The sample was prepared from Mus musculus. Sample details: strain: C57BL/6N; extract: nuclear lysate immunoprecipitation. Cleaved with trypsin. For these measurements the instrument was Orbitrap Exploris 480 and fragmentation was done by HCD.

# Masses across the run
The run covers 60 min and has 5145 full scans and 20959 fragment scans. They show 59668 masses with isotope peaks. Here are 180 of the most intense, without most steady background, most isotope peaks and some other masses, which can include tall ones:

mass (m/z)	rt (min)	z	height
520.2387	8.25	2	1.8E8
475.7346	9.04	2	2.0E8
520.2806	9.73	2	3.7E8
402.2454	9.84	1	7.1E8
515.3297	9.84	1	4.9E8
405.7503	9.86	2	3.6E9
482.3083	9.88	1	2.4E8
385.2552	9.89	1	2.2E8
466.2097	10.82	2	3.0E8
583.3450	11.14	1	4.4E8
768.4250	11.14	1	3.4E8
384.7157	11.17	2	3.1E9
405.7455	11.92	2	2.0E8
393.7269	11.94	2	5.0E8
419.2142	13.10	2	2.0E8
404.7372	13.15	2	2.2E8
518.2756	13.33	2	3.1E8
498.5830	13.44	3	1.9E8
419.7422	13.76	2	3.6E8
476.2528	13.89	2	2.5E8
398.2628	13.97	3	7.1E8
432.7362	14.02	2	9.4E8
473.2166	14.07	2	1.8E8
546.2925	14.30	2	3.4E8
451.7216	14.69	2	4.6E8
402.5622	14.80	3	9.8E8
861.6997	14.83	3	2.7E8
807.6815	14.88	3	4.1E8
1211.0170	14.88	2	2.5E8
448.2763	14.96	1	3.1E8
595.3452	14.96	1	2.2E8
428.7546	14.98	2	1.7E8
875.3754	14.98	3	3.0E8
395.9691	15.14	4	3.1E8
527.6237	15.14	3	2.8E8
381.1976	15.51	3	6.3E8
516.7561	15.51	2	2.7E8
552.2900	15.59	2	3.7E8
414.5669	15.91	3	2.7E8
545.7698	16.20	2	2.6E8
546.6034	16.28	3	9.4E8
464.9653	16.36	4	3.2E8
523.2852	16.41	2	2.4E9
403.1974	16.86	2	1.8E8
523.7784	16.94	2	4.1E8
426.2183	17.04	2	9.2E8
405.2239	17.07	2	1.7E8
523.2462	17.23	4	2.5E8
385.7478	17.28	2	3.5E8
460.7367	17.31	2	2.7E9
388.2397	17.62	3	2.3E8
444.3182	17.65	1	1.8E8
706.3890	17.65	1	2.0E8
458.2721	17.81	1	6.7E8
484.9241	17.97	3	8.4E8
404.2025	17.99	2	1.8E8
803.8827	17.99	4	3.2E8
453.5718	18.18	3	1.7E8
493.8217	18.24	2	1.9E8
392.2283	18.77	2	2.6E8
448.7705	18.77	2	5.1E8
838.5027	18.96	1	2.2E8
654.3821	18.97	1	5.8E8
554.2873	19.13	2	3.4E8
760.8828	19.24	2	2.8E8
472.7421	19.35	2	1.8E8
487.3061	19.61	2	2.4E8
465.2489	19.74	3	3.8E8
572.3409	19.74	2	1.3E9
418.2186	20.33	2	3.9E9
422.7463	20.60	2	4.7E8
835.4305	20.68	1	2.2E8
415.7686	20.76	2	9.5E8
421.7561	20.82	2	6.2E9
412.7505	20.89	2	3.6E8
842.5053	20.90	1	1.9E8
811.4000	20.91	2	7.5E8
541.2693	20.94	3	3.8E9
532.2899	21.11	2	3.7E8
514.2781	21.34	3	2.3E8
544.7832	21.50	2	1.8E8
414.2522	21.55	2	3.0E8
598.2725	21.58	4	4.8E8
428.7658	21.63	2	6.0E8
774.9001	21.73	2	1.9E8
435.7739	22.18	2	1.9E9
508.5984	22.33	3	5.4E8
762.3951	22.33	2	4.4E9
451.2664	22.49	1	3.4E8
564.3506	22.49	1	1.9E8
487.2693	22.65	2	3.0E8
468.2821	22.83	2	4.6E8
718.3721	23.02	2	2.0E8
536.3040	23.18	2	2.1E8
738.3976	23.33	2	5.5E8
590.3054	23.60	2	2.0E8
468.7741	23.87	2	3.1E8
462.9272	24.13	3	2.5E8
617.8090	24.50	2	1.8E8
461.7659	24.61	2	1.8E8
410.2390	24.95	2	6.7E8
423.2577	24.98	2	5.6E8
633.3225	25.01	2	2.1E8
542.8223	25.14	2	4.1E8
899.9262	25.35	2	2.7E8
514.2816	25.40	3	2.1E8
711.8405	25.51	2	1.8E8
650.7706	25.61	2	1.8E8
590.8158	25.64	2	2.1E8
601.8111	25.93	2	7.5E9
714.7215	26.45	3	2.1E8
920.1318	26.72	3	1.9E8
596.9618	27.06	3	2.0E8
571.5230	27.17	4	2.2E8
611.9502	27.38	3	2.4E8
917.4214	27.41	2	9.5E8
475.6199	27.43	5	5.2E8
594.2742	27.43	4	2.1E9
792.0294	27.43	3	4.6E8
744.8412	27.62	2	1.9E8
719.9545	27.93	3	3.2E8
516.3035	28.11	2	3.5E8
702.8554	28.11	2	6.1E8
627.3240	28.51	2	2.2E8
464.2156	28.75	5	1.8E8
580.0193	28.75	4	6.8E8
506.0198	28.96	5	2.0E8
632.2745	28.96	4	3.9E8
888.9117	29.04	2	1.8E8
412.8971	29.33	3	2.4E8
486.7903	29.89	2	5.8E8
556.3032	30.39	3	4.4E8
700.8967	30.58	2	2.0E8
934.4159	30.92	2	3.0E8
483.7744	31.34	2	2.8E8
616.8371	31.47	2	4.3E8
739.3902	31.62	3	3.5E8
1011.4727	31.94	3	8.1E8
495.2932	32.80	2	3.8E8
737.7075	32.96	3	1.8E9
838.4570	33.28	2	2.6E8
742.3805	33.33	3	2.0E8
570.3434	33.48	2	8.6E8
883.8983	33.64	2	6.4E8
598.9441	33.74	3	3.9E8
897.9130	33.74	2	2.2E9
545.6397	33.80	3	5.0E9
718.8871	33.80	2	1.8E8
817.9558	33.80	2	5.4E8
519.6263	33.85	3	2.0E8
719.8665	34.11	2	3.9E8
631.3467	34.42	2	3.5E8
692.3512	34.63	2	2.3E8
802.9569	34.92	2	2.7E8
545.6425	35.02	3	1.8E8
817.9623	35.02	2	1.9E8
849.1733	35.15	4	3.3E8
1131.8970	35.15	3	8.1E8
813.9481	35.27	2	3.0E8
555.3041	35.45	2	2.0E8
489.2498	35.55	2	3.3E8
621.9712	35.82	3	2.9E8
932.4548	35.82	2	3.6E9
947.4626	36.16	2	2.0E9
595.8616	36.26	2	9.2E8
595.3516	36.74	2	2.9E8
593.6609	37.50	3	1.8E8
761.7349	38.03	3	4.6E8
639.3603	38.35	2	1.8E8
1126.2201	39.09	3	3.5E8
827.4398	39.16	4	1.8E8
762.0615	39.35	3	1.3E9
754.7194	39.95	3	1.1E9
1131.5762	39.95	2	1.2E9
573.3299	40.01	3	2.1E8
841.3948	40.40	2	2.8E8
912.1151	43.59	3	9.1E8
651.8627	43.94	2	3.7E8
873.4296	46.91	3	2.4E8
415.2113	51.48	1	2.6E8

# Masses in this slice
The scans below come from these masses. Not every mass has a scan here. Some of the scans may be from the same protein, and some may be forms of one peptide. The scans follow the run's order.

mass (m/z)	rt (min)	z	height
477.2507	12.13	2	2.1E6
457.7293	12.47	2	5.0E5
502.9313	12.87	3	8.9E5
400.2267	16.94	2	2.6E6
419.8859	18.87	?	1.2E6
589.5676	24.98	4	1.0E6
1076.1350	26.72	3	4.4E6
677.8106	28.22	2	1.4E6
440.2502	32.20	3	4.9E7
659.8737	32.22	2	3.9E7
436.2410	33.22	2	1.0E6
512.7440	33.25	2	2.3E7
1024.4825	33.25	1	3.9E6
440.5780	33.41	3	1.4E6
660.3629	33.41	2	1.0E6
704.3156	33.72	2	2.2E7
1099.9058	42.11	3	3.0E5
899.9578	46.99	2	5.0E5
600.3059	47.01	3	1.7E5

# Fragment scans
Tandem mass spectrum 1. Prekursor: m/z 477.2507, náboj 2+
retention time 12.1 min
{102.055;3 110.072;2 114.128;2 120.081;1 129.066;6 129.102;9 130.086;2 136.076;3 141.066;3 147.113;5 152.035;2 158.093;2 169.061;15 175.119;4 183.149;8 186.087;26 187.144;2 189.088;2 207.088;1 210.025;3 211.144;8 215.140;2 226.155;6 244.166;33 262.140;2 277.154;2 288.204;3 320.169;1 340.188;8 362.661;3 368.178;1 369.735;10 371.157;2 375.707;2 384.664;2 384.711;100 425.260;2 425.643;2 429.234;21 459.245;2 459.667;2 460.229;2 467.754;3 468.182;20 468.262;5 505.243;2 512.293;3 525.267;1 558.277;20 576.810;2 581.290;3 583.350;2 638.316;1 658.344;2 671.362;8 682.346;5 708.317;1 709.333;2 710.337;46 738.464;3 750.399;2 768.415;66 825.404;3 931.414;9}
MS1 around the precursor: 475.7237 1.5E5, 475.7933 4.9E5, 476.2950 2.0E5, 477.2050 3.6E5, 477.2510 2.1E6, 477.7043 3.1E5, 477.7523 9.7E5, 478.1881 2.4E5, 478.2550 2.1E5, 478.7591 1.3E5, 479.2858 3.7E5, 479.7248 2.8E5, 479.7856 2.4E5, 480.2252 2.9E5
Interpreted peaks: 147.113 is y1; 244.166 is y2; 558.277 is y5; 671.362 is y6; 768.415 is y7; 384.711 is y7^2+; 186.087 is b2; 710.337 is b7; 129.102 is y1-18; 130.086 is y1-17; 226.155 is y2-18; 169.061 is b2-17; 158.093 is a2; 183.149 is PL-28 internal; 211.144 is PL internal
Likeliest peptide: QGPLGC[Carbamidomethyl]PPK (confidence 95%)
Protein: Plectin (Plec, Q9QXS1)

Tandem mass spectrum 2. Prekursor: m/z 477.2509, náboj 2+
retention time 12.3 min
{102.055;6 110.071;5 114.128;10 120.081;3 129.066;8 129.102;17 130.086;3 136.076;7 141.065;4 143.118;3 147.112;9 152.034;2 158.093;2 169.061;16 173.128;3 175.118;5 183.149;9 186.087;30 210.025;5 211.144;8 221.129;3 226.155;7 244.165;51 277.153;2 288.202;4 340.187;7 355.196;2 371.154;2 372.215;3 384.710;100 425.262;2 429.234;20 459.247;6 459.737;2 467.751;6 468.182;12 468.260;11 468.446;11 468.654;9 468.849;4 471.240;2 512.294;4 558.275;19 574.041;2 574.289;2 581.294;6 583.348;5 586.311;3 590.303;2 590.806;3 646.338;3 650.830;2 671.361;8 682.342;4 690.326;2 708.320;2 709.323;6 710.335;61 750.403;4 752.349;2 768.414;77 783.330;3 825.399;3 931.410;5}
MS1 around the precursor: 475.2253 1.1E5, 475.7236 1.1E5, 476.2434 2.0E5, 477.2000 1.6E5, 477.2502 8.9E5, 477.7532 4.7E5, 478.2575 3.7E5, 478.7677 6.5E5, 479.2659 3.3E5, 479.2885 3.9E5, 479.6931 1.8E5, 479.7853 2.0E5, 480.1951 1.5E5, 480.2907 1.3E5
Same precursor as scan 1 and at about the same time. Shared peaks include that scan's b2, b7, y1, y2, y5, y6, y7 and y7^2+.
Interpreted peaks: 147.112 is y1; 244.165 is y2; 558.275 is y5; 671.361 is y6; 768.414 is y7; 384.710 is y7^2+; 186.087 is b2; 710.335 is b7; 129.102 is y1-18; 130.086 is y1-17; 226.155 is y2-18; 169.061 is b2-17; 158.093 is a2; 682.342 is a7; 183.149 is PL-28 internal; 211.144 is PL internal
Likeliest peptide: QGPLGC[Carbamidomethyl]PPK (confidence 95%)
Protein: Plectin (Plec, Q9QXS1)

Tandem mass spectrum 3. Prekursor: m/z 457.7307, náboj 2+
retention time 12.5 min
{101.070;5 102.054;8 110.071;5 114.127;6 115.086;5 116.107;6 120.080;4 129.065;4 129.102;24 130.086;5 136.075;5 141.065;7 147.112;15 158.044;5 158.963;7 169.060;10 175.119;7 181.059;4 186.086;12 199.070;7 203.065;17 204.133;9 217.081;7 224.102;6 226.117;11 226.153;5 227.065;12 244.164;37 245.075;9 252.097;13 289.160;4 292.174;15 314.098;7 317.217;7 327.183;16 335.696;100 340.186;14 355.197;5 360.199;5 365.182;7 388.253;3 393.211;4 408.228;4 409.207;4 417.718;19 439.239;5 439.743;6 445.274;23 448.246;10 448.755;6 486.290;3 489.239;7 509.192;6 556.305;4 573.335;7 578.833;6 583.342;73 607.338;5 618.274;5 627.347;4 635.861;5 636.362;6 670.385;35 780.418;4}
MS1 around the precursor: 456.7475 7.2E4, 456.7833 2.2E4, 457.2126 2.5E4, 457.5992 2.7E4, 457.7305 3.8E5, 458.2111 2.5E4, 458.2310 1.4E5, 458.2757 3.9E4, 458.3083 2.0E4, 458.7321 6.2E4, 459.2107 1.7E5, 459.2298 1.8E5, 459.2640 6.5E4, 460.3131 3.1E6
Interpreted peaks: 147.112 is y1; 204.133 is y2; 317.217 is y3; 388.253 is y4; 445.274 is y5; 573.335 is y6; 670.385 is y7; 335.696 is y7^2+; 393.211 is y8^2+; 245.075 is b2; 129.102 is y1-18; 130.086 is y1-17; 556.305 is y6-17; 327.183 is y7-17^2+; 227.065 is b2-18; 509.192 is b5-18; 102.054 is a1; 217.081 is a2; 101.070 is immonium Q
Likeliest peptide: EDPQGALGK (confidence 99%)
Protein: Epiplakin (Eppk1, Q8R0W0)

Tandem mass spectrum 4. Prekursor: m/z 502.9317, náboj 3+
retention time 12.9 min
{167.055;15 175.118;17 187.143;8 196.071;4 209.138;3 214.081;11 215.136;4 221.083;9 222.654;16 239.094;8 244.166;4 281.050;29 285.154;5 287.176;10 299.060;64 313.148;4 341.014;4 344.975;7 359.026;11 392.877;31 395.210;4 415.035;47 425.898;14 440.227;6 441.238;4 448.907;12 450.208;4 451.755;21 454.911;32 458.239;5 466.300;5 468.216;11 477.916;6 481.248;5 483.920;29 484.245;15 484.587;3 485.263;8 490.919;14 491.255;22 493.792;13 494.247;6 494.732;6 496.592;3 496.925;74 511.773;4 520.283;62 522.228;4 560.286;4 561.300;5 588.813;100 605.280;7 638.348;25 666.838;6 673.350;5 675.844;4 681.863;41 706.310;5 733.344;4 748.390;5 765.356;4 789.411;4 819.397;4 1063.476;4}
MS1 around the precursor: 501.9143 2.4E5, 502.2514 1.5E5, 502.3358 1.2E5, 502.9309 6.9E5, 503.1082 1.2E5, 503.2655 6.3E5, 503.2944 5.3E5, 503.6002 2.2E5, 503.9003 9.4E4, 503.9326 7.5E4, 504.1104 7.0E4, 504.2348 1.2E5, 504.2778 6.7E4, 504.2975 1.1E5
Interpreted peaks: 175.118 is y1; 222.654 is y3^2+; 287.176 is y4^2+; 395.210 is y6^2+; 451.755 is y7^2+; 520.283 is y8^2+; 588.813 is y9^2+; 638.348 is y10^2+; 425.898 is y10^3+; 681.863 is y11^2+; 454.911 is y11^3+; 483.920 is y12^3+; 468.216 is b5; 605.280 is b6; 1063.476 is b10; 666.838 is b12^2+; 511.773 is y8-17^2+; 673.350 is y11-17^2+; 214.081 is b3-18; 313.148 is b4-18; 450.208 is b5-18; 496.925 is parent-18^3+
Likeliest peptide: GSSVHHLSEELRR (confidence 99%)
Protein: Epiplakin (Eppk1, Q8R0W0)

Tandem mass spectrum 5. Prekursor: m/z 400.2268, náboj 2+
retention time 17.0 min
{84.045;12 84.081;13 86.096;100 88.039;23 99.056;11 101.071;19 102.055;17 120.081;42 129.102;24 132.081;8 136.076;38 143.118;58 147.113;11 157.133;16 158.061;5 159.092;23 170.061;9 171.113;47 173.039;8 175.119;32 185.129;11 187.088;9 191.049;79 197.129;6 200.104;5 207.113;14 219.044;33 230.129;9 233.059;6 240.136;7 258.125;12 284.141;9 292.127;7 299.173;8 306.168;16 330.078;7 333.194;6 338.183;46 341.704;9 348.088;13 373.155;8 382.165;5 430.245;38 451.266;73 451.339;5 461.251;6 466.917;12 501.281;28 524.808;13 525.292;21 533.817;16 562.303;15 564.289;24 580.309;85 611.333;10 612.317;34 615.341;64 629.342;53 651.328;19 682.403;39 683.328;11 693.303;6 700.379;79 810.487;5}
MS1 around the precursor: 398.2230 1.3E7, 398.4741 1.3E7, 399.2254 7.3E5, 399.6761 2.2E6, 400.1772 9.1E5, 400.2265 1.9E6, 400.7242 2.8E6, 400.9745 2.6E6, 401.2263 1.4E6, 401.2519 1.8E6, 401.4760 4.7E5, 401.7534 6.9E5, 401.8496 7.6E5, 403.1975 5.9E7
Interpreted peaks: 147.113 is y1; 333.194 is y2; 430.245 is y3; 501.281 is y4; 629.342 is y5; 700.379 is y6; 171.113 is b2; 299.173 is b3; 129.102 is y1-18; 612.317 is y5-17; 143.118 is a2; 84.045 is immonium Q-17; 84.081 is immonium K-17; 101.071 is immonium Q; 159.092 is immonium W
Likeliest peptide: VAQAPWK (confidence 99%)
Protein: Carbamoyl-phosphate synthase [ammonia], mitochondrial (Cps1, Q8C196)

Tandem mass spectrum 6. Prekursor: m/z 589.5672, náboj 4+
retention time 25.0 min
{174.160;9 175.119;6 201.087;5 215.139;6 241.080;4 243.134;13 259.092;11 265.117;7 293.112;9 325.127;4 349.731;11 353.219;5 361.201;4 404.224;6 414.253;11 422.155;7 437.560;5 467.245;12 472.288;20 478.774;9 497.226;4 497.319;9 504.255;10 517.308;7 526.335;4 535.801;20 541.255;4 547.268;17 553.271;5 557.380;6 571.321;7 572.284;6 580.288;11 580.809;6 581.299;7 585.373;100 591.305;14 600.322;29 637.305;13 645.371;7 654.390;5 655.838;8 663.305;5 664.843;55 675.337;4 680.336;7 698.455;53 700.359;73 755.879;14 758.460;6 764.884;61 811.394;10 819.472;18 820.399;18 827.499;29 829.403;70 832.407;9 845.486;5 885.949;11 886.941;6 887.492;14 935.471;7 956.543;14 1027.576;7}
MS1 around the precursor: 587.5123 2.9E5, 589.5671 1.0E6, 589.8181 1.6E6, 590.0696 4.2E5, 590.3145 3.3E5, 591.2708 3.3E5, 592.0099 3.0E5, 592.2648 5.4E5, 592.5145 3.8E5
Interpreted peaks: 175.119 is y1; 497.319 is y4; 535.801 is y9^2+; 600.322 is y10^2+; 664.843 is y11^2+; 700.359 is y12^2+; 467.245 is y12^3+; 764.884 is y13^2+; 829.403 is y14^2+; 553.271 is y14^3+; 885.949 is y15^2+; 472.288 is b4; 585.373 is b5; 698.455 is b6; 349.731 is b6^2+; 827.499 is b7; 414.253 is b7^2+; 956.543 is b8; 478.774 is b8^2+; 1027.576 is b9; 655.838 is y11-18^2+; 755.879 is y13-18^2+; 820.399 is y14-18^2+; 557.380 is a5; 201.087 is EA internal; 215.139 is LT internal; 241.080 is EE-18 internal; 243.134 is IE internal; 259.092 is EE internal
Likeliest peptide: RLTTIIEEAEETQESKPKPR (confidence 99%)
Protein: Epiplakin (Eppk1, Q8R0W0)

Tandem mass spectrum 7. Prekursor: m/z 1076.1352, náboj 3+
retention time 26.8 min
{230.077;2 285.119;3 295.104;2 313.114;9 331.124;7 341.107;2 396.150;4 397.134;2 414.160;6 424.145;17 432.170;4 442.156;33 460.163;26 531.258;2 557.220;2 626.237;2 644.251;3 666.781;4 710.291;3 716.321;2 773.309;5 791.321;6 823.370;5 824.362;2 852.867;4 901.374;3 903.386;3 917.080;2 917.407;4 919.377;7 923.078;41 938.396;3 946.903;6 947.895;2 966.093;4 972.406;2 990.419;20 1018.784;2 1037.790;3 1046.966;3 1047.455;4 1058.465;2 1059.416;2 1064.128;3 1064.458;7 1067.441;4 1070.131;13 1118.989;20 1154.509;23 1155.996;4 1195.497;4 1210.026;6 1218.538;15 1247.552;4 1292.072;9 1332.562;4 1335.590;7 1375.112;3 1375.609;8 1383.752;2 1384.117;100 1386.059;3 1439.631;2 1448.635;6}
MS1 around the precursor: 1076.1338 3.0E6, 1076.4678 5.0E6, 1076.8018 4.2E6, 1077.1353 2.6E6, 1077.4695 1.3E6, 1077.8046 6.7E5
Interpreted peaks: none made
Likeliest peptide: none found

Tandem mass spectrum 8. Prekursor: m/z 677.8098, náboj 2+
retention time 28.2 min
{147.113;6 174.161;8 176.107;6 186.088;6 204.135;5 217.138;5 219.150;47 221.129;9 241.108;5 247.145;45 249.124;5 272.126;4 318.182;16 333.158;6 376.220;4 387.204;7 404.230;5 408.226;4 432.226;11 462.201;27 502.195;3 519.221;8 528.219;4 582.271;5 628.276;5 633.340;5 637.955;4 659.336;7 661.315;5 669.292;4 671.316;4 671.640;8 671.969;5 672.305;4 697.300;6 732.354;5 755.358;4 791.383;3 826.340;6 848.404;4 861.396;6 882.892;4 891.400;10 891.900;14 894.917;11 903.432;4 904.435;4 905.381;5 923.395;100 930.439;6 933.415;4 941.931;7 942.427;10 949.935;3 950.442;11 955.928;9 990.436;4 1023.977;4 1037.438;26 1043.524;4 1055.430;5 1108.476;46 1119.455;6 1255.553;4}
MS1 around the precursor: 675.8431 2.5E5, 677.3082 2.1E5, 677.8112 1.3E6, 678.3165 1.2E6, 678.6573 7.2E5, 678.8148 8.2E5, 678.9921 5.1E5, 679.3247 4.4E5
Interpreted peaks: 147.113 is y1; 204.135 is y2; 408.226 is y4; 582.271 is y6; 697.300 is y7; 826.340 is y8; 923.395 is y9; 462.201 is y9^2+; 1037.438 is y10; 519.221 is y10^2+; 1108.476 is y11; 1255.553 is y12; 628.276 is y12^2+; 247.145 is b2; 318.182 is b3; 432.226 is b4; 905.381 is y9-18; 219.150 is a2; 404.230 is a4; 669.292 is parent-17^2+; 186.088 is AN internal; 333.158 is FAN internal
Likeliest peptide: VFANPEDCAGFGK (confidence 99%)
Protein: Microsomal glutathione S-transferase 1 (Mgst1, Q91VS7)

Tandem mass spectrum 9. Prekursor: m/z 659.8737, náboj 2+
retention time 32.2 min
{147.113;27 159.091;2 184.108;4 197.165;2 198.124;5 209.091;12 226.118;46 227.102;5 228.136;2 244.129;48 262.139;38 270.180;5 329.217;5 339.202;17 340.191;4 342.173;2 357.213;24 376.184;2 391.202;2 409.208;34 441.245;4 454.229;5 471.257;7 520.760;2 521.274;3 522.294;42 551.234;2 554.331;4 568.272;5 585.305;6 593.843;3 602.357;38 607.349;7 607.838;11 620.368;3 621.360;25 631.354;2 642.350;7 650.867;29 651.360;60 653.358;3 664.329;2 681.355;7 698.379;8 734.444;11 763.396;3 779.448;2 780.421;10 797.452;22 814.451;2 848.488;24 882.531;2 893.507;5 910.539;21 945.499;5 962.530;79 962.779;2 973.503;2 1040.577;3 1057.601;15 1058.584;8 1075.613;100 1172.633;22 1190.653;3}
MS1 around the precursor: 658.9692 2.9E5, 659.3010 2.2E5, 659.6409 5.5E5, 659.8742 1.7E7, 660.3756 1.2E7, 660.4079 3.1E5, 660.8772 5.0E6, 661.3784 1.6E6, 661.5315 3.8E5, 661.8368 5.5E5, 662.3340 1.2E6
Interpreted peaks: 147.113 is y1; 262.139 is y2; 409.208 is y3; 522.294 is y4; 621.360 is y5; 734.444 is y6; 848.488 is y7; 962.530 is y8; 1075.613 is y9; 602.357 is y10^2+; 244.129 is b2; 357.213 is b3; 471.257 is b4; 585.305 is b5; 698.379 is b6; 797.452 is b7; 910.539 is b8; 1057.601 is b9; 1172.633 is b10; 391.202 is y3-18; 945.499 is y8-17; 1058.584 is y9-17; 593.843 is y10-17^2+; 226.118 is b2-18; 227.102 is b2-17; 339.202 is b3-18; 340.191 is b3-17; 454.229 is b4-17; 568.272 is b5-17; 681.355 is b6-17; 779.448 is b7-18; 780.421 is b7-17; 893.507 is b8-17; 1040.577 is b9-17; 329.217 is a3; 650.867 is parent-18^2+; 651.360 is parent-17^2+; 228.136 is LN internal; 376.184 is LFD internal; 441.245 is NNLV internal
Likeliest peptide: DKLNNLVLFDK (confidence 99%)
Protein: Small ribosomal subunit protein eS25 (Rps25, P62852)

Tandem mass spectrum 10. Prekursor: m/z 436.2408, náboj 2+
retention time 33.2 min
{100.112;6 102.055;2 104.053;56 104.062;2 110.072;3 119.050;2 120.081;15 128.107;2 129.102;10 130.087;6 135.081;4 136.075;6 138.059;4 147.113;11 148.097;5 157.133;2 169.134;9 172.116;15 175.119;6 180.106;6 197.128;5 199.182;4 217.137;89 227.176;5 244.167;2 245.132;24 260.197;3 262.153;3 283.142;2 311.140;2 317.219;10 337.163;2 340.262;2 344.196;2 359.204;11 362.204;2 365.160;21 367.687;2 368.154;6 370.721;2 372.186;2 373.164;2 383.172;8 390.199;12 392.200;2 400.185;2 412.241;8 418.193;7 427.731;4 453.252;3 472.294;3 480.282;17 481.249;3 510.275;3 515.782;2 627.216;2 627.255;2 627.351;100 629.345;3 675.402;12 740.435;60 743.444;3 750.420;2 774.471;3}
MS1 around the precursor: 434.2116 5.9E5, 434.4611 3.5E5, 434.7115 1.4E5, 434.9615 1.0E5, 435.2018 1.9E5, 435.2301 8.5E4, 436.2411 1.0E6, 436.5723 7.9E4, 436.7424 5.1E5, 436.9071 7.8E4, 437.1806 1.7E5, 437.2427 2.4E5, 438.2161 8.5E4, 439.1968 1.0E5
Interpreted peaks: 147.113 is y1; 260.197 is y2; 317.219 is y3; 480.282 is y4; 627.351 is y5; 740.435 is y6; 370.721 is y6^2+; 245.132 is b2; 392.200 is b3; 129.102 is y1-18; 130.087 is y1-17; 362.204 is y6-17^2+; 217.137 is a2; 427.731 is parent-17^2+; 283.142 is FY-28 internal; 311.140 is FY internal; 104.053 is immonium M; 120.081 is immonium F; 136.075 is immonium Y
Likeliest peptide: MLFYGLK (confidence 99%)
Protein: Long-chain fatty acid transport protein 5 (Slc27a5, Q4LDG0)

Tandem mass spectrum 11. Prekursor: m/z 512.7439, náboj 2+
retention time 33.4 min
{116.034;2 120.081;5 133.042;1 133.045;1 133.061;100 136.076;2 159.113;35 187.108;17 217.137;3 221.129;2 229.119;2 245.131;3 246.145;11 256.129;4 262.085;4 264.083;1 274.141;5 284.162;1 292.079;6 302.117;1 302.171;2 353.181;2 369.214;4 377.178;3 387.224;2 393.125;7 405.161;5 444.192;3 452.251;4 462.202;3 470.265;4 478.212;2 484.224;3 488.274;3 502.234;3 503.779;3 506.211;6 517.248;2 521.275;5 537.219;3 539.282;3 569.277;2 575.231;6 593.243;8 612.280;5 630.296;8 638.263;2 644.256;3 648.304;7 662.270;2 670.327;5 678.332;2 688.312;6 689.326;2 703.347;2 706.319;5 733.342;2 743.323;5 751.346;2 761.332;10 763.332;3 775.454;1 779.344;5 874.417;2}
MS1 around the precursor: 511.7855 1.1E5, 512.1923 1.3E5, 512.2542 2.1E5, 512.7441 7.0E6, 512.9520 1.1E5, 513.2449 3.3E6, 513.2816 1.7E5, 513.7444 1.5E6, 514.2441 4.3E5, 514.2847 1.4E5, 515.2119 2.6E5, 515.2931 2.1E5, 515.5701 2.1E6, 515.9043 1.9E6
Interpreted peaks: 133.061 is y1; 246.145 is y2; 537.219 is y4; 638.263 is y5; 751.346 is y6; 187.108 is b2; 274.141 is b3; 387.224 is b4; 488.274 is b5; 648.304 is b6; 779.344 is b7; 116.034 is y1-17; 229.119 is y2-17; 733.342 is y6-18; 256.129 is b3-18; 369.214 is b4-18; 470.265 is b5-18; 630.296 is b6-18; 761.332 is b7-18; 874.417 is b8-18; 159.113 is a2; 217.137 is MI-28 internal; 245.131 is MI internal; 262.085 is TC[Carbamidomethyl] internal; 264.083 is C[Carbamidomethyl]M-28 internal; 284.162 is SLT-18 internal; 292.079 is C[Carbamidomethyl]M internal; 302.171 is SLT internal; 393.125 is TC[Carbamidomethyl]M internal; 405.161 is C[Carbamidomethyl]MI internal; 462.202 is SLTC[Carbamidomethyl] internal; 506.211 is LTC[Carbamidomethyl]M internal; 133.042 is immonium C(cam)
Likeliest peptide: SVSLTC[Carbamidomethyl]MIN (confidence 99%)

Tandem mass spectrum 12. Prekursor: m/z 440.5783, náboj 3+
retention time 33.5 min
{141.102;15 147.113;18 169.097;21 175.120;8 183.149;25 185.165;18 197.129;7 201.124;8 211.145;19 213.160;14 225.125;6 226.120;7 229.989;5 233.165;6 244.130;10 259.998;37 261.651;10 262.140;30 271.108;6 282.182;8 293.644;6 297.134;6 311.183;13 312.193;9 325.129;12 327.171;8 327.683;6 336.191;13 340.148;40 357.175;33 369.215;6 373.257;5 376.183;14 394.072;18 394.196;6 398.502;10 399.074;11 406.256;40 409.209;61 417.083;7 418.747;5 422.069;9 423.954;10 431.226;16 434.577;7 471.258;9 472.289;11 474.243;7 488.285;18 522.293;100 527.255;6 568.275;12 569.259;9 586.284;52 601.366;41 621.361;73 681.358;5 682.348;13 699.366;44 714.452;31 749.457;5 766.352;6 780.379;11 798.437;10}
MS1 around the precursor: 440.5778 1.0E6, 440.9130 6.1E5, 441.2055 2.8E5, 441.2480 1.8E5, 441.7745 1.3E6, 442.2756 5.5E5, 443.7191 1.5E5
Against scan 9, this peptide measures about 0.98 Da heavier. Recurring here: that scan's b2, b4, y1, y2, y3, y4 and y5. Shifted by that mass: that scan's b5 to 586.284, b6 to 699.366, b7 to 798.437.
Interpreted peaks: 147.113 is y1; 262.140 is y2; 409.209 is y3; 522.293 is y4; 261.651 is y4^2+; 621.361 is y5; 311.183 is y5^2+; 244.130 is b2; 471.258 is b4; 586.284 is b5; 293.644 is b5^2+; 699.366 is b6; 798.437 is b7; 226.120 is b2-18; 568.275 is b5-18; 569.259 is b5-17; 681.358 is b6-18; 682.348 is b6-17; 434.577 is parent-18^3+; 185.165 is LV-28 internal; 213.160 is LV internal
Likeliest peptide: DKLNN[Deamidated]LVLFDK (confidence 85%) or DKLN[Deamidated]NLVLFDK (confidence 10%)
Same sequence; the site is what is uncertain.
Protein: Small ribosomal subunit protein eS25 (Rps25, P62852)

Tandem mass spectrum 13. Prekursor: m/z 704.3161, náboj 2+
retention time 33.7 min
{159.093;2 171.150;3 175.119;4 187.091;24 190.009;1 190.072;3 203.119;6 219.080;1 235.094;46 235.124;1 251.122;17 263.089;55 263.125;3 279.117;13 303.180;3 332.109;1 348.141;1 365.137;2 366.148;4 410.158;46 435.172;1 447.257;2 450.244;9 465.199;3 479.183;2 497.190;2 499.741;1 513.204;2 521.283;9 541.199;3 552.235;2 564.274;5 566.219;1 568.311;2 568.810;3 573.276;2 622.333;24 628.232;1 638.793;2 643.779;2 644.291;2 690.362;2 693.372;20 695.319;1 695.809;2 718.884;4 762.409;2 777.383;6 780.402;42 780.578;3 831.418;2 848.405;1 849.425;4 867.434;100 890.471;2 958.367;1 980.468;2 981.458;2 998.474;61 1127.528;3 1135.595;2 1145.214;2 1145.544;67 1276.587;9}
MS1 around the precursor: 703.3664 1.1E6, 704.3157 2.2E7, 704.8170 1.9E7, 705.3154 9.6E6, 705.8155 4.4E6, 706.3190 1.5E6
Interpreted peaks: 175.119 is y1; 303.180 is y2; 450.244 is y3; 521.283 is y4; 622.333 is y5; 693.372 is y6; 780.402 is y7; 867.434 is y8; 998.474 is y9; 499.741 is y9^2+; 1145.544 is y10; 573.276 is y10^2+; 1276.587 is y11; 638.793 is y11^2+; 263.089 is b2; 410.158 is b3; 541.199 is b4; 628.232 is b5; 849.425 is y8-18; 980.468 is y9-18; 1127.528 is y10-18; 564.274 is y10-18^2+; 235.094 is a2; 513.204 is a4; 695.809 is parent-17^2+; 219.080 is MS internal; 251.122 is MF-28 internal; 279.117 is MF internal; 348.141 is FMS-18 internal; 366.148 is FMS internal; 497.190 is MFMS internal
Likeliest peptide: MMFMSSATAFQR (confidence 99%)
Protein: Microsomal glutathione S-transferase 1 (Mgst1, Q91VS7)

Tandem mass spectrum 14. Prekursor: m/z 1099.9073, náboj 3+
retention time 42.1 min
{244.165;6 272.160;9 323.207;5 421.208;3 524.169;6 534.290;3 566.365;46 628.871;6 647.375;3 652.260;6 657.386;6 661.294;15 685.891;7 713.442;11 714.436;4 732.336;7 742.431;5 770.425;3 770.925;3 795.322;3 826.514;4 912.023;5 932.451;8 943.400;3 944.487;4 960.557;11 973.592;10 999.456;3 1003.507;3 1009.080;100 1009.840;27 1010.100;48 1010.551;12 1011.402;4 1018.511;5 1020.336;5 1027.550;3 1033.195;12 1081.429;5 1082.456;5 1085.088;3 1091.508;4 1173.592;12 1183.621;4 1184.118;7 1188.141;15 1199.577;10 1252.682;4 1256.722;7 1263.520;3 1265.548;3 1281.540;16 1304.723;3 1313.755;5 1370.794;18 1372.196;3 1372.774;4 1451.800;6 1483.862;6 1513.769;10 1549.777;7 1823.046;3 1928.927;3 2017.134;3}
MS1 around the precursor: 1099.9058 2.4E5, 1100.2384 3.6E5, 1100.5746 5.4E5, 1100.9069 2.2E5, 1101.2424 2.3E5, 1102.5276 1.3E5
Interpreted peaks: 244.165 is y2; 566.365 is y5; 713.442 is y6; 826.514 is y7; 973.592 is y8; 1256.722 is y11; 628.871 is y11^2+; 1313.755 is y12; 657.386 is y12^2+; 1370.794 is y13; 685.891 is y13^2+; 1483.862 is y14; 742.431 is y14^2+; 1823.046 is y17; 912.023 is y17^2+; 960.557 is y18^2+; 2017.134 is y19; 1009.080 is y19^2+; 1183.621 is y22^2+; 1513.769 is y28^2+; 1033.195 is y29^3+; 272.160 is b3; 932.451 is b9; 1281.540 is b12; 1263.520 is b12-18; 323.207 is PPK internal; 421.208 is PPPE internal; 534.290 is PPPEL internal; 647.375 is PPPELL internal; 661.294 is PSTC[Carbamidomethyl]SK internal; 1184.118 is y22^2+ 13C
Likeliest peptide: TVAPSTC[Carbamidomethyl]SKPTC[Trioxidation]PPPELLGGPSVFIFPPKPK (confidence 40%) or something else (confidence 60%)

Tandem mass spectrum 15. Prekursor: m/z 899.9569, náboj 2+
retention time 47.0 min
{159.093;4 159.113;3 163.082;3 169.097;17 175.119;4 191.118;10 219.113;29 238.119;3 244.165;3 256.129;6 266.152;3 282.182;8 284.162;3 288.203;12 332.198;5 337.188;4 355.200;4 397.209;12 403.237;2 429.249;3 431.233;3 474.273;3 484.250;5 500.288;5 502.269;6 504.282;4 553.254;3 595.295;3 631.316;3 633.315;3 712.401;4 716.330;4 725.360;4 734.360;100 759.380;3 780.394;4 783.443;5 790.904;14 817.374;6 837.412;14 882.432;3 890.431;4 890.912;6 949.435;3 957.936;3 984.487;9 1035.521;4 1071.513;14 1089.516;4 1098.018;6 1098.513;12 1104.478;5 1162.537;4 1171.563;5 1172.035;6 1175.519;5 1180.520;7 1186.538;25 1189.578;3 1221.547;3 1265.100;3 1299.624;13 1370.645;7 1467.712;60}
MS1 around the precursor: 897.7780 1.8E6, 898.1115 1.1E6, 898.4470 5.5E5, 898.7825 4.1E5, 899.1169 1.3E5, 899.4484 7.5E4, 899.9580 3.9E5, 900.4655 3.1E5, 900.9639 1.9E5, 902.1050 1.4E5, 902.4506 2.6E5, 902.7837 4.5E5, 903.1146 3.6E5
Interpreted peaks: 175.119 is y1; 288.203 is y2; 504.282 is y4; 633.315 is y5; 780.394 is y6; 837.412 is y7; 984.487 is y8; 1071.513 is y9; 1186.538 is y10; 1299.624 is y11; 1467.712 is y13; 734.360 is y13^2+; 790.904 is y14^2+; 219.113 is b2; 332.198 is b3; 429.249 is b4; 500.288 is b5; 725.360 is y13-18^2+; 191.118 is a2; 169.097 is PA internal; 282.182 is IPA internal; 397.209 is PAID internal
Likeliest peptide: AFIPAIDSFGFETDLR (confidence 99%)
Protein: 116 kDa U5 small nuclear ribonucleoprotein component (Eftud2, O08810)

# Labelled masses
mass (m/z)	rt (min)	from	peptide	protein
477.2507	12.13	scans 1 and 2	QGPLGC[Carbamidomethyl]PPK	Plec
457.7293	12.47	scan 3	EDPQGALGK	Eppk1
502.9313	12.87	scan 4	GSSVHHLSEELRR	Eppk1
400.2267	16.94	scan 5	VAQAPWK	Cps1
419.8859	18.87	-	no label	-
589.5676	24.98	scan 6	RLTTIIEEAEETQESKPKPR	Eppk1
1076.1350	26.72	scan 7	no label	-
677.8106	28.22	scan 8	VFANPEDCAGFGK	Mgst1
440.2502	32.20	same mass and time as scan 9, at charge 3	DKLNNLVLFDK	Rps25
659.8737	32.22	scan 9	DKLNNLVLFDK	Rps25
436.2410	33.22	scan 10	MLFYGLK	Slc27a5
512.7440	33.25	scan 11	SVSLTC[Carbamidomethyl]MIN	-
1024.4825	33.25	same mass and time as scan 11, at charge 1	SVSLTC[Carbamidomethyl]MIN	-
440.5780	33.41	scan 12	DKLNN[Deamidated]LVLFDK (site uncertain)	Rps25
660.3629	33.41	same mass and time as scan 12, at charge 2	DKLNN[Deamidated]LVLFDK (site uncertain)	Rps25
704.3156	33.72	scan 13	MMFMSSATAFQR	Mgst1
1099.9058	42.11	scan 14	TVAPSTC[Carbamidomethyl]SKPTC[Trioxidation]PPPELLGGPSVFIFPPKPK (only a guess)	-
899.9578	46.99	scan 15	AFIPAIDSFGFETDLR	Eftud2
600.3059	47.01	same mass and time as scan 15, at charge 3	AFIPAIDSFGFETDLR	Eftud2

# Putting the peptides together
- Scans 3, 4 and 6: 3 peptides of Epiplakin (Eppk1, Q8R0W0). These scans cover residues 2429-2441, 2570-2589 and 6116-6124 of its 6548 residues.
- Scans 8 and 13: 2 peptides of Microsomal glutathione S-transferase 1 (Mgst1, Q91VS7). These scans cover residues 27-38 and 43-55 of its 155 residues.